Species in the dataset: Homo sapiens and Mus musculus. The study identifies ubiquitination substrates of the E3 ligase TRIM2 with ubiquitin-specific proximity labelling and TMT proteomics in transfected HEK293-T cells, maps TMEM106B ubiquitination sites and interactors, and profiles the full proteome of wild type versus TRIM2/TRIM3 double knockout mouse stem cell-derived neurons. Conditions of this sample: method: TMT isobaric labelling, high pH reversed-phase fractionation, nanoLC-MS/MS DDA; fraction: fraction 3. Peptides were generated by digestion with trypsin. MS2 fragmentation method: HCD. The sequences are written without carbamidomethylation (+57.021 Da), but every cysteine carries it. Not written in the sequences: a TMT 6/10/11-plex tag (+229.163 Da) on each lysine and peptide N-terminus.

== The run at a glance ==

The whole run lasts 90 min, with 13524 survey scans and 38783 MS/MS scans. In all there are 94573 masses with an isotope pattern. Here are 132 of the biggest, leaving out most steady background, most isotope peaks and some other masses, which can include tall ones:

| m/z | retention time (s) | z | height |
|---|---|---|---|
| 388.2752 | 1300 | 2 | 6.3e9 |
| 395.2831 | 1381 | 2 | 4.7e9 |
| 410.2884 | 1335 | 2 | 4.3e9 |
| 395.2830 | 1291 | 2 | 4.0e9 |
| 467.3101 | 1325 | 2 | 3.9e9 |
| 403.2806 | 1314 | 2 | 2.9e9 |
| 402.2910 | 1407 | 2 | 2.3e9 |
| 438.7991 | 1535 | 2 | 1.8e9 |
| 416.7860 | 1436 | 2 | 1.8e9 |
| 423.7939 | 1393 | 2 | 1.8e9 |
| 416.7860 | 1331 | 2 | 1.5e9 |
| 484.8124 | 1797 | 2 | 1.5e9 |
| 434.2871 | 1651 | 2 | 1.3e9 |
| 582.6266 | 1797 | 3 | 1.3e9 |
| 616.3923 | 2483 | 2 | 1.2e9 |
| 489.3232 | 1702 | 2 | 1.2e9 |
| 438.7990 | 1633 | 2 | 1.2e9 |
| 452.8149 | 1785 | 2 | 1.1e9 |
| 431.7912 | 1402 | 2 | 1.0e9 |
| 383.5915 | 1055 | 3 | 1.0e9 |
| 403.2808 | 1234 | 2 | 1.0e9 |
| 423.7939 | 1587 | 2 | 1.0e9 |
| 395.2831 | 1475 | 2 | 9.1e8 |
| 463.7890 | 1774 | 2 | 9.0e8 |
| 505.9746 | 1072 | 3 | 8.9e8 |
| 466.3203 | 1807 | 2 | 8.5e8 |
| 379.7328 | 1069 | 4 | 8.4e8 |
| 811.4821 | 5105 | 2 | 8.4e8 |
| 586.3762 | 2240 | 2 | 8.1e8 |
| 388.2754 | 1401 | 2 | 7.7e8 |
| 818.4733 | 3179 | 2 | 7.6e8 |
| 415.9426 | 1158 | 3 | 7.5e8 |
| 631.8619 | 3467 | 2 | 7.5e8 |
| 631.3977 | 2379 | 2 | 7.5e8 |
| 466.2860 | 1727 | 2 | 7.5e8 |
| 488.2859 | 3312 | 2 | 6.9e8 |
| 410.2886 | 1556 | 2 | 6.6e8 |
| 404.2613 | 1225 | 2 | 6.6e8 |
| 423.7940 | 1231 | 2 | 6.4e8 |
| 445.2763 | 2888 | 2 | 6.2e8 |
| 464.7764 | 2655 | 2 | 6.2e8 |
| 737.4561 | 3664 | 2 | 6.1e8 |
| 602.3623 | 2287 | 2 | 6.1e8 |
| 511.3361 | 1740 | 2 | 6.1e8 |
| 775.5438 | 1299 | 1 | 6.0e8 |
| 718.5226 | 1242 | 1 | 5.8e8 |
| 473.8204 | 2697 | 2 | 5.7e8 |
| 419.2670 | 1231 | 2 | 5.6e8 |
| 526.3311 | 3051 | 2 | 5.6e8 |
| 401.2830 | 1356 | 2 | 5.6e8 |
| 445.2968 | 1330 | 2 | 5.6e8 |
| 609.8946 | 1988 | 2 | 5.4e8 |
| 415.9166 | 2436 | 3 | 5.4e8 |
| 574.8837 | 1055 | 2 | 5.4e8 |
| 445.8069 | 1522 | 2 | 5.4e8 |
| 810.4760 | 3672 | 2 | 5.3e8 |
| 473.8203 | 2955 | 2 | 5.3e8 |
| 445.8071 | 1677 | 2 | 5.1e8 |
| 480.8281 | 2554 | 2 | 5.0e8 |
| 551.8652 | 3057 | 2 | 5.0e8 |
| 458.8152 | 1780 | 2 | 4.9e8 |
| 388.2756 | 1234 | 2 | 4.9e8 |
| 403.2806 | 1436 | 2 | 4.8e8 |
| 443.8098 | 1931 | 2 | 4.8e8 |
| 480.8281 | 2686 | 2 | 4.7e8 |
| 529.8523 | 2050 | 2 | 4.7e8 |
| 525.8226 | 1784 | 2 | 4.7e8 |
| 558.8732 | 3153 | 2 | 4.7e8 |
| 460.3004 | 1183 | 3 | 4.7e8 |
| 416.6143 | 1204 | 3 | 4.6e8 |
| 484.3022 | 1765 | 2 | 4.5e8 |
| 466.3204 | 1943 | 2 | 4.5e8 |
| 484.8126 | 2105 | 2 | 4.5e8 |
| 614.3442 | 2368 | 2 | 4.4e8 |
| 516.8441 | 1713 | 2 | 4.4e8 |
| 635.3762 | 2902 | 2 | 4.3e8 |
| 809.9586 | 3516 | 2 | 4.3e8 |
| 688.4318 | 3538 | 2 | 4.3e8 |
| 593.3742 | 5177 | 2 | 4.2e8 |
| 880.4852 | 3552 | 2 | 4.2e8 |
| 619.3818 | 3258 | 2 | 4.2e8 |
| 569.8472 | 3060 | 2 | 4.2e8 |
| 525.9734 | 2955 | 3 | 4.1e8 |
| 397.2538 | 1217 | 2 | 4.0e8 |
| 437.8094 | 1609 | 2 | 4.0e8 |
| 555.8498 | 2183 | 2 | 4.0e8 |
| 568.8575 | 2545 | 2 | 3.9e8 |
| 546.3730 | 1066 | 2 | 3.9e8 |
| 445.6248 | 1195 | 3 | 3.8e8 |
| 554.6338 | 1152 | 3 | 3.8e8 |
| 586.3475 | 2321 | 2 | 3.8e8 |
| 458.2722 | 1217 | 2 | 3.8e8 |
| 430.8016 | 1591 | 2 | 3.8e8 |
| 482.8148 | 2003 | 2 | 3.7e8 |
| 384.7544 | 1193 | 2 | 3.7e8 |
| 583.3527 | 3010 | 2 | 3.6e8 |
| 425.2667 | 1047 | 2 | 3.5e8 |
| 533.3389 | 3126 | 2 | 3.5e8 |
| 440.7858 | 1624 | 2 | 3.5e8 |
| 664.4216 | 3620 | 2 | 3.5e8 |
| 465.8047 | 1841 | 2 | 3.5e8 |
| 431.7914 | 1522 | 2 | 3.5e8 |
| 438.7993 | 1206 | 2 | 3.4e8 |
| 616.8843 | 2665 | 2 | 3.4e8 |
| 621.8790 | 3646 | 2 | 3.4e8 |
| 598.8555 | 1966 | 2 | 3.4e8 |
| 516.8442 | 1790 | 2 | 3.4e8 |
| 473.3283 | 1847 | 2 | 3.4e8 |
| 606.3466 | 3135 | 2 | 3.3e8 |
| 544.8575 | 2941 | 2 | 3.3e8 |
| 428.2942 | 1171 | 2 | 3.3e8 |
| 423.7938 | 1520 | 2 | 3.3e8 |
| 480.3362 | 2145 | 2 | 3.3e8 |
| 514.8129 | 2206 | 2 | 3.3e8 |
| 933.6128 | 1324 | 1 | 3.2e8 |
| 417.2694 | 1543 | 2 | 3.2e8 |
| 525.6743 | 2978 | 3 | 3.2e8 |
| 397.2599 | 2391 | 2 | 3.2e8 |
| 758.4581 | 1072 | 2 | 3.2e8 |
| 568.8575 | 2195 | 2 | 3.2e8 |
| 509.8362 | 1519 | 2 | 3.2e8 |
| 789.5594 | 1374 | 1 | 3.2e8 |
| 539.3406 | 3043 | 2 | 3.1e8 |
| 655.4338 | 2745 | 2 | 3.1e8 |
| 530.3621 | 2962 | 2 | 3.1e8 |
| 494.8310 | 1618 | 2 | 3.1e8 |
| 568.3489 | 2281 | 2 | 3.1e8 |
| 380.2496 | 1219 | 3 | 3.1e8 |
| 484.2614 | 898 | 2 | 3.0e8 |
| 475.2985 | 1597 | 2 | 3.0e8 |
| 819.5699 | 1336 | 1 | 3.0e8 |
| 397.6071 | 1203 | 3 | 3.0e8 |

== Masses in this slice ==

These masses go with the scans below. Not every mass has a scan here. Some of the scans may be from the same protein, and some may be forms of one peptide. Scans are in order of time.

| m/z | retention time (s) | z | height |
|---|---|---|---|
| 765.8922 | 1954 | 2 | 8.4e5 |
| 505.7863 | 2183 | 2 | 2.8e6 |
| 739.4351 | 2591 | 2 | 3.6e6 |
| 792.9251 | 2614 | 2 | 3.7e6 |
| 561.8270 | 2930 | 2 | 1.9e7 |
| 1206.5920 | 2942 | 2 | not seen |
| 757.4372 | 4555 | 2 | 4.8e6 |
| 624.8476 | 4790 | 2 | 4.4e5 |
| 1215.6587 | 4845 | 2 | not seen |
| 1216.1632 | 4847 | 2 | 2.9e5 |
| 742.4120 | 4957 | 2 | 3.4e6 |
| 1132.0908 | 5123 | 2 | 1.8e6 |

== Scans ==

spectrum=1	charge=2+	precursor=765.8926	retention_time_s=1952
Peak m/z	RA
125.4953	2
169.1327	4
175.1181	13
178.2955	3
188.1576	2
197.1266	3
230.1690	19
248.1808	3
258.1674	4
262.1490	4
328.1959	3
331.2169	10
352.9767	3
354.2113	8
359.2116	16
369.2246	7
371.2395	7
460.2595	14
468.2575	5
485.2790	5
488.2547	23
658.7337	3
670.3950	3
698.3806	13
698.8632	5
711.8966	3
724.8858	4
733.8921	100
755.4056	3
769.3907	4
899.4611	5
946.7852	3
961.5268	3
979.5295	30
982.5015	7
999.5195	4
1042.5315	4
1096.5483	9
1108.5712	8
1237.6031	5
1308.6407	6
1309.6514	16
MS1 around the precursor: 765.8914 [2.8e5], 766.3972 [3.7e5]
Identified fragments: [(175.1181, "y1"), (371.2395, "y3"), (485.2790, "y4"), (359.2116, "b1"), (488.2547, "b2"), (698.3806, "b4"), (755.4056, "b5"), (899.4611, "b7"), (354.2113, "y3-NH3"), (468.2575, "y4-NH3"), (769.3907, "y8-CH4SO"), (979.5295, "y10-CH4SO"), (1108.5712, "y11-CH4SO"), (982.5015, "b8-CH4SO"), (331.2169, "a1"), (460.2595, "a2"), (670.3950, "a4"), (733.8921, "p-CH4SO++"), (230.1690, "tag ion")]
Best hit: EEPLGSGM[Oxidation]NPVR
How sure: very strong
Source protein: Transcription factor COE3 (Ebf3, O08791)

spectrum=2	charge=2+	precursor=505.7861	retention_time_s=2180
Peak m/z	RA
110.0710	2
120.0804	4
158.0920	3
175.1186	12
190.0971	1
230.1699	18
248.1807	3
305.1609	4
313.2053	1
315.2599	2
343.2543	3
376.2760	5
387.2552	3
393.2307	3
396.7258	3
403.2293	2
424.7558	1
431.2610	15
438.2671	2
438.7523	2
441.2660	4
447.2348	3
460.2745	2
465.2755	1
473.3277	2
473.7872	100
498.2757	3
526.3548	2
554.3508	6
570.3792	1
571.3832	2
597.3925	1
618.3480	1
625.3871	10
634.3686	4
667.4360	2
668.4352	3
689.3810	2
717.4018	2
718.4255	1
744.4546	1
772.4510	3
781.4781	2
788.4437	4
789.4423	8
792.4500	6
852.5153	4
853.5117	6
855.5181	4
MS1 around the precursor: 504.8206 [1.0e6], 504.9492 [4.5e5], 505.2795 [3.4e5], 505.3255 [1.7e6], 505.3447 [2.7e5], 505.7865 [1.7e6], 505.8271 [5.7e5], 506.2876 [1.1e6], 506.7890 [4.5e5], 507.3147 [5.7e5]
Identified fragments: [(175.1186, "y1"), (393.2307, "y3"), (618.3480, "b4"), (689.3810, "b5"), (158.0920, "y1-NH3"), (305.1609, "y2-NH3"), (554.3508, "b4-CH4SO"), (625.3871, "b5-CH4SO"), (772.4510, "b6-CH4SO"), (473.7872, "p-CH4SO++"), (120.0804, "Imm-F"), (230.1699, "tag ion")]
Best hit: GALM[Oxidation]AFR
How sure: strong
Source protein: ELMO domain-containing protein 3 (Elmod3, Q91YP6)

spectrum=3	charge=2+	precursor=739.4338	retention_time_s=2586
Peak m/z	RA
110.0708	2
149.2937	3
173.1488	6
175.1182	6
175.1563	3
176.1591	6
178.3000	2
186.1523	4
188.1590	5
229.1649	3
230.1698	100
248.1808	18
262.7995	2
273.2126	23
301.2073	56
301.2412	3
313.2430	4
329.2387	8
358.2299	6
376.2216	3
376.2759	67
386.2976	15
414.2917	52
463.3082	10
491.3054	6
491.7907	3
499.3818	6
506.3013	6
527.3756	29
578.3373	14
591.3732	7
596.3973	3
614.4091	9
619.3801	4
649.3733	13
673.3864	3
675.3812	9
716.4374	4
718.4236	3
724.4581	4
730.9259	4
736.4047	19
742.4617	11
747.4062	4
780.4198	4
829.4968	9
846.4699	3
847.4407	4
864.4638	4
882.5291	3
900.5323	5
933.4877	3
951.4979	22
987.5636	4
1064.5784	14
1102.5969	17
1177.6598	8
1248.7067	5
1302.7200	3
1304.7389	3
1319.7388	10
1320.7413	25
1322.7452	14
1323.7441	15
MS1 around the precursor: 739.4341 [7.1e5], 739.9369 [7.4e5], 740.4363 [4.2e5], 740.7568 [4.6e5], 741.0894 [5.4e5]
Identified fragments: [(376.2759, "y1"), (491.3054, "y2"), (578.3373, "y3"), (649.3733, "y4"), (736.4047, "y5"), (864.4638, "y6"), (951.4979, "y7"), (1064.5784, "y8"), (1177.6598, "y9"), (301.2073, "b1"), (414.2917, "b2"), (527.3756, "b3"), (614.4091, "b4"), (742.4617, "b5"), (829.4968, "b6"), (900.5323, "b7"), (987.5636, "b8"), (1102.5969, "b9"), (847.4407, "y6-NH3"), (933.4877, "y7-H2O"), (596.3973, "b4-H2O"), (724.4581, "b5-H2O"), (882.5291, "b7-H2O"), (273.2126, "a1"), (386.2976, "a2"), (499.3818, "a3"), (730.9259, "p-NH3++"), (230.1698, "tag ion")]
Best hit: ALLSQSASDK
How sure: very strong
Source protein: UPF0711 protein C18orf21 homolog (Q5XFZ0)

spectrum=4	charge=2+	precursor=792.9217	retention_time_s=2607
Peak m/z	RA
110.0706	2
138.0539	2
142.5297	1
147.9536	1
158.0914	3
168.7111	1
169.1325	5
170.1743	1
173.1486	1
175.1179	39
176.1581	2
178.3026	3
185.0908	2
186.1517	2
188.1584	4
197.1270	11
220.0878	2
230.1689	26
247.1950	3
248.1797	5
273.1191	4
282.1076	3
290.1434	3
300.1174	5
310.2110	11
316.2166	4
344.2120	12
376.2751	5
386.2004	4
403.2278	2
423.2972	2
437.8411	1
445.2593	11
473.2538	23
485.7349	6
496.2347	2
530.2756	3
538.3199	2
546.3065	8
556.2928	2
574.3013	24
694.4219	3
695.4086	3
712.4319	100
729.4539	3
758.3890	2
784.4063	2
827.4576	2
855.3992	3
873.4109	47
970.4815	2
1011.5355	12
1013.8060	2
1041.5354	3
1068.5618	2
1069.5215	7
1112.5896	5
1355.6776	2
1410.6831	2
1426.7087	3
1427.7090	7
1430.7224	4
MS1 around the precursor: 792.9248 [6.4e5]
Identified fragments: [(175.1179, "y1"), (290.1434, "y2"), (403.2278, "y3"), (712.4319, "y6"), (827.4576, "y7"), (1011.5355, "y9"), (1112.5896, "y10"), (344.2120, "b1"), (473.2538, "b2"), (574.3013, "b3"), (758.3890, "b5"), (873.4109, "b6"), (1069.5215, "b8"), (158.0914, "y1-NH3"), (273.1191, "y2-NH3"), (386.2004, "y3-NH3"), (694.4219, "y6-H2O"), (695.4086, "y6-NH3"), (556.2928, "b3-H2O"), (855.3992, "b6-H2O"), (316.2166, "a1"), (445.2593, "a2"), (546.3065, "a3"), (1041.5354, "a8"), (784.4063, "p-NH3++"), (169.1325, "internal-PV-CO"), (185.0908, "internal-PS"), (197.1270, "internal-PV"), (282.1076, "internal-PSD-H2O"), (300.1174, "internal-PSD"), (310.2110, "internal-PVI"), (423.2972, "internal-PVII"), (496.2347, "internal-PSDPV"), (538.3199, "internal-PVIID"), (230.1689, "tag ion")]
Best hit: NETPSDPVIIDR
How sure: very strong
Source protein: Transcription factor COE3 (Ebf3, O08791) (or a close relative)

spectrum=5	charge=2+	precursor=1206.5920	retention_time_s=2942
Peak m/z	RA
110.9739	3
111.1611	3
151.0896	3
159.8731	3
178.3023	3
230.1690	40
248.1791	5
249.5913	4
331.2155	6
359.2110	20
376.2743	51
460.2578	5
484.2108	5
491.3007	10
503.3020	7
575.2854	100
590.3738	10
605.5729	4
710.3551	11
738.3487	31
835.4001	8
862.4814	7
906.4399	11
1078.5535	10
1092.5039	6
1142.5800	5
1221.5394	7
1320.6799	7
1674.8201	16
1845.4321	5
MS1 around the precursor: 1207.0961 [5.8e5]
Identified fragments: [(376.2743, "y1"), (491.3007, "y2"), (590.3738, "y3"), (862.4814, "y6"), (1078.5535, "y8"), (1320.6799, "y10"), (1674.8201, "y14"), (359.2110, "b1"), (460.2578, "b2"), (575.2854, "b3"), (738.3487, "b4"), (835.4001, "b5"), (906.4399, "b6"), (1092.5039, "b8"), (1221.5394, "b9"), (331.2155, "a1"), (710.3551, "a4"), (230.1690, "tag ion")]
Best hit: ETDYPAGEELSESGQVDK
How sure: very strong
Source protein: C-Jun-amino-terminal kinase-interacting protein 4 (Spag9, Q58A65)

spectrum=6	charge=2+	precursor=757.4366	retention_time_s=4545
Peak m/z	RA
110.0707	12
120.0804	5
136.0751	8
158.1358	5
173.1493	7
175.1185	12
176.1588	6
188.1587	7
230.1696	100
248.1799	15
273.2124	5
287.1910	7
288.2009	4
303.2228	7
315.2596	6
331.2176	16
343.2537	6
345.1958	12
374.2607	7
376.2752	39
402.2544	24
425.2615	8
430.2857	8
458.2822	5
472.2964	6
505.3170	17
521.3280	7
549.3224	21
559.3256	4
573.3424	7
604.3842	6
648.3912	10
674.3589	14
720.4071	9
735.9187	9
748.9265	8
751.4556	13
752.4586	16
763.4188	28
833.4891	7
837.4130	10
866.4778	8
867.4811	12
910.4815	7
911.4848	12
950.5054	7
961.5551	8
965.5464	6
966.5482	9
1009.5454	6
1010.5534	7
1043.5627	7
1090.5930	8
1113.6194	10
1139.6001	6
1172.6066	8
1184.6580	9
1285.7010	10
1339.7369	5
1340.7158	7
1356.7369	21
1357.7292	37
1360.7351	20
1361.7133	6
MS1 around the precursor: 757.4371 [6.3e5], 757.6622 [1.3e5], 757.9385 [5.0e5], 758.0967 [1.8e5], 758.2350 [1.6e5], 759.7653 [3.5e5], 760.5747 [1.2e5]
Identified fragments: [(376.2752, "y1"), (505.3170, "y2"), (604.3842, "y3"), (751.4556, "y4"), (866.4778, "y5"), (965.5464, "y6"), (331.2176, "b1"), (402.2544, "b2"), (549.3224, "b3"), (648.3912, "b4"), (763.4188, "b5"), (910.4815, "b6"), (1009.5454, "b7"), (303.2228, "a1"), (374.2607, "a2"), (521.3280, "a3"), (748.9265, "p-NH3++"), (120.0804, "Imm-F"), (230.1696, "tag ion"), (1010.5534, "b7 isotope")]
Best hit: TAFVDFVEK
How sure: very strong
Source protein: Transcription factor COE3 (Ebf3, O08791)

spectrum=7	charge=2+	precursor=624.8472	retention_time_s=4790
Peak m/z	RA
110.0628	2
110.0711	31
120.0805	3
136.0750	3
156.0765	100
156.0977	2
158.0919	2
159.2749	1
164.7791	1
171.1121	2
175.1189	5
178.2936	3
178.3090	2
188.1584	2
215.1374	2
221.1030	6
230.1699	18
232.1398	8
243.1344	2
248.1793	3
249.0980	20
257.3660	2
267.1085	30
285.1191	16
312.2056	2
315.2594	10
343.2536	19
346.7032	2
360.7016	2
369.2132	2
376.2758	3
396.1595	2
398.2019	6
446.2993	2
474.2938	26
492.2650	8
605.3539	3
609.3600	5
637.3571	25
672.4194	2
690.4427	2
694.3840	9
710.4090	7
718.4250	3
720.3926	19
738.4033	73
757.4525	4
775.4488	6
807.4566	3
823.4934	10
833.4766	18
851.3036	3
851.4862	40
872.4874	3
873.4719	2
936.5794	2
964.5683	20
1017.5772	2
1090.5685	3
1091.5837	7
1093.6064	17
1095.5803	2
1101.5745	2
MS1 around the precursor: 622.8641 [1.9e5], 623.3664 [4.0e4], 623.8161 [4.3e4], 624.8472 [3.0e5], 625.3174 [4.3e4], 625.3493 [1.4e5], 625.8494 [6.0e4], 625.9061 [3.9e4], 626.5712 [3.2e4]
Identified fragments: [(156.0765, "y1"), (285.1191, "y2"), (398.2019, "y3"), (343.2536, "b1"), (474.2938, "b2"), (637.3571, "b3"), (738.4033, "b4"), (851.4862, "b5"), (964.5683, "b6"), (1093.6064, "b7"), (267.1085, "y2-H2O"), (720.3926, "b4-H2O"), (833.4766, "b5-H2O"), (315.2594, "a1"), (446.2993, "a2"), (609.3600, "a3"), (710.4090, "a4"), (823.4934, "a5"), (936.5794, "a6"), (215.1374, "internal-TI"), (243.1344, "internal-LE"), (396.1595, "internal-MYT"), (110.0711, "Imm-H"), (136.0750, "Imm-Y"), (230.1699, "tag ion")]
Best hit: IMYTILEH
How sure: very strong
Source protein: Glycine--tRNA ligase (Gars1, Q9CZD3)

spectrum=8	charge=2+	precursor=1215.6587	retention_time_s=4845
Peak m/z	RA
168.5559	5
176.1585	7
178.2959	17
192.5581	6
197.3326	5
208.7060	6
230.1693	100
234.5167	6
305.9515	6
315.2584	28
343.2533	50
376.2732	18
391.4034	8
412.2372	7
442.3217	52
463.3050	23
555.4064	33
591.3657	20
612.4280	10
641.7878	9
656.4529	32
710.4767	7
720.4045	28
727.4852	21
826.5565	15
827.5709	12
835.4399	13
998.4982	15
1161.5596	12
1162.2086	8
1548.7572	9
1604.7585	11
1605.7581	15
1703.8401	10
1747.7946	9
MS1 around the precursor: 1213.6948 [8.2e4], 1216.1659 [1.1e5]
Identified fragments: [(376.2732, "y1"), (463.3050, "y2"), (591.3657, "y3"), (720.4045, "y4"), (835.4399, "y5"), (998.4982, "y6"), (1161.5596, "y7"), (1604.7585, "y12"), (1703.8401, "y13"), (343.2533, "b1"), (442.3217, "b2"), (555.4064, "b3"), (656.4529, "b4"), (727.4852, "b5"), (826.5565, "b6"), (315.2584, "a1"), (230.1693, "tag ion"), (1605.7581, "y12 isotope")]
Best hit: IVLTAVGGESIYYDEQSK
How sure: very strong
Source protein: Gap junction gamma-1 protein (Gjc1, P28229)

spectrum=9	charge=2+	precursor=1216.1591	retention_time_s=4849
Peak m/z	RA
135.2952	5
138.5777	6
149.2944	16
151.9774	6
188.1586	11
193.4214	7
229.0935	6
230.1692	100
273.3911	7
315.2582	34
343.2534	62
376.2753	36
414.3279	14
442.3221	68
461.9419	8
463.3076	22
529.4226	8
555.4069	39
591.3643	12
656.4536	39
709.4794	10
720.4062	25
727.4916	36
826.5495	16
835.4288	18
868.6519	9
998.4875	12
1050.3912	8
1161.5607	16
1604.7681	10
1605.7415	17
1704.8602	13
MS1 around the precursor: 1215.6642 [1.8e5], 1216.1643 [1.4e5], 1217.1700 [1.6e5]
Identified fragments: [(376.2753, "y1"), (463.3076, "y2"), (591.3643, "y3"), (720.4062, "y4"), (835.4288, "y5"), (998.4875, "y6"), (1161.5607, "y7"), (1604.7681, "y12"), (343.2534, "b1"), (442.3221, "b2"), (555.4069, "b3"), (656.4536, "b4"), (727.4916, "b5"), (826.5495, "b6"), (709.4794, "b5-H2O"), (315.2582, "a1"), (414.3279, "a2"), (230.1692, "tag ion")]
Best hit: IVLTAVGGESIYYDEQSK with an M+1 precursor
How sure: very strong
Source protein: Gap junction gamma-1 protein (Gjc1, P28229)

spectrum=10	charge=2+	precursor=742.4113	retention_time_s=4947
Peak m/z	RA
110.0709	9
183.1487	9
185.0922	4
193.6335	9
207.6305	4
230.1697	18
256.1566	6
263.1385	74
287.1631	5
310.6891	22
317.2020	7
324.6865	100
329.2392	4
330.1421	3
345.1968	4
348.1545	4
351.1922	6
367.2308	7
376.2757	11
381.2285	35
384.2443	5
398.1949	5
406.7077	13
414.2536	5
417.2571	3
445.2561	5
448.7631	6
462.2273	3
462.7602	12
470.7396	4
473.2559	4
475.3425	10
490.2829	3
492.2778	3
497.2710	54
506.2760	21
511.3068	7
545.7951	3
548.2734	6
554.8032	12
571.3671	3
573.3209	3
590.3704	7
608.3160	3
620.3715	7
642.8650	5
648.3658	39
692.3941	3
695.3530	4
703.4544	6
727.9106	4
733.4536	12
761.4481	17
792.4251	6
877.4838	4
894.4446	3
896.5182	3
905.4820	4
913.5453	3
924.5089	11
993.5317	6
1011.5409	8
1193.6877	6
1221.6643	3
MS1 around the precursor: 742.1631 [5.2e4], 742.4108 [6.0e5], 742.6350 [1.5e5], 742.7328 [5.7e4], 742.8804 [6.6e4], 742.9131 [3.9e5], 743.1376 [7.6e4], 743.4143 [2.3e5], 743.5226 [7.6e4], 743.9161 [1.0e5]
Identified fragments: [(263.1385, "y2"), (317.2020, "b1"), (414.2536, "b2"), (511.3068, "b3"), (648.3658, "b4"), (761.4481, "b5"), (381.2285, "b5++"), (924.5089, "b6"), (462.7602, "b6++"), (1011.5409, "b7"), (506.2760, "b7++"), (554.8032, "b8++"), (993.5317, "b7-H2O"), (497.2710, "b7-H2O++"), (545.7951, "b8-H2O++"), (620.3715, "a4"), (733.4536, "a5"), (896.5182, "a6"), (185.0922, "internal-SP"), (330.1421, "internal-YSP-H2O"), (348.1545, "internal-YSP"), (445.2561, "internal-PPHI"), (608.3160, "internal-PPHIY"), (695.3530, "internal-PPHIYS"), (110.0709, "Imm-H"), (230.1697, "tag ion")]
Best hit: SPPHIYSPIPF
How sure: very strong
Source protein: Lanosterol 14-alpha demethylase (Cyp51a1, Q8K0C4)

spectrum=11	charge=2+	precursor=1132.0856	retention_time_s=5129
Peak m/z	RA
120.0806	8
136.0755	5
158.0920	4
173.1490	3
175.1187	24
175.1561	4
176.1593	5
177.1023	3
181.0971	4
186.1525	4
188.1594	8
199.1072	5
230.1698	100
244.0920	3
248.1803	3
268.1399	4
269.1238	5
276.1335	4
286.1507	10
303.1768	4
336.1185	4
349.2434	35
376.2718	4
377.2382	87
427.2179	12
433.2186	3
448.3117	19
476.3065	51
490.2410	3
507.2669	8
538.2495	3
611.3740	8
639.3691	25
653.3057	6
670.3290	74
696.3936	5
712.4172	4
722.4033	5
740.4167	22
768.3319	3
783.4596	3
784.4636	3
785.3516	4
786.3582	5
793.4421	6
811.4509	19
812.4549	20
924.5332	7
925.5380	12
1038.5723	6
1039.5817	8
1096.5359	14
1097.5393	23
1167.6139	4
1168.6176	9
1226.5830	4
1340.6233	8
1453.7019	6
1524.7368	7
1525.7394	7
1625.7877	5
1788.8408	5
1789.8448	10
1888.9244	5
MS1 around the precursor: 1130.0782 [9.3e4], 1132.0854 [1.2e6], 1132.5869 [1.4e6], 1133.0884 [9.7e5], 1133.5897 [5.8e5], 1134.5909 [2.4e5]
Identified fragments: [(175.1187, "y1"), (303.1768, "y2"), (507.2669, "y4"), (670.3290, "y5"), (785.3516, "y6"), (1096.5359, "y9"), (377.2382, "b1"), (476.3065, "b2"), (639.3691, "b3"), (740.4167, "b4"), (811.4509, "b5"), (924.5332, "b6"), (1038.5723, "b7"), (1167.6139, "b8"), (158.0920, "y1-NH3"), (286.1507, "y2-NH3"), (433.2186, "y3-NH3"), (490.2410, "y4-NH3"), (653.3057, "y5-NH3"), (768.3319, "y6-NH3"), (722.4033, "b4-H2O"), (793.4421, "b5-H2O"), (349.2434, "a1"), (448.3117, "a2"), (611.3740, "a3"), (712.4172, "a4"), (783.4596, "a5"), (181.0971, "internal-PT-H2O"), (199.1072, "internal-PT"), (244.0920, "internal-NE"), (276.1335, "internal-FQ"), (336.1185, "internal-DYG"), (427.2179, "internal-PTID"), (120.0806, "Imm-F"), (136.0755, "Imm-Y"), (230.1698, "tag ion"), (784.4636, "a5 isotope")]
Best hit: FVYTALNEPTIDYGFQR
How sure: very strong
Source protein: Transcription factor COE3 (Ebf3, O08791) (or a close relative)

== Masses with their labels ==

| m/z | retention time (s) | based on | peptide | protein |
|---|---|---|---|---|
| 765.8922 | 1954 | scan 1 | EEPLGSGM[Oxidation]NPVR | Ebf3 |
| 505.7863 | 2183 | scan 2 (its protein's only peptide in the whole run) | GALM[Oxidation]AFR | Elmod3 (rests on one peptide) |
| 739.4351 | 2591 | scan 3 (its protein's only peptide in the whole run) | ALLSQSASDK | UPF0711 protein C18orf21 homolog (Q5XFZ0) (rests on one peptide) |
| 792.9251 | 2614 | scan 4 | NETPSDPVIIDR | Ebf3 (or a close relative) |
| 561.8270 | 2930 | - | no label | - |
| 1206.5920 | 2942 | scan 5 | ETDYPAGEELSESGQVDK | Spag9 |
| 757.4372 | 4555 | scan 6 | TAFVDFVEK | Ebf3 |
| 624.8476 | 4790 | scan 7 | IMYTILEH | Gars1 |
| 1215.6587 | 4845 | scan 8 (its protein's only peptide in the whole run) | IVLTAVGGESIYYDEQSK | Gjc1 (rests on one peptide) |
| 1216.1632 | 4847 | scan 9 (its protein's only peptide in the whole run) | IVLTAVGGESIYYDEQSK with an M+1 precursor | Gjc1 (rests on one peptide) |
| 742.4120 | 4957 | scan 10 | SPPHIYSPIPF | Cyp51a1 |
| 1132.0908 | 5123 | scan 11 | FVYTALNEPTIDYGFQR | Ebf3 (or a close relative) |

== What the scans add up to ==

- Scans 1, 4, 6 and 11: 4 peptides of Transcription factor COE3 (Ebf3, O08791). These scans cover residues 17-28, 87-95, 174-185 and 343-359 of its 596 residues. 2 of the peptides could also come from a close relative.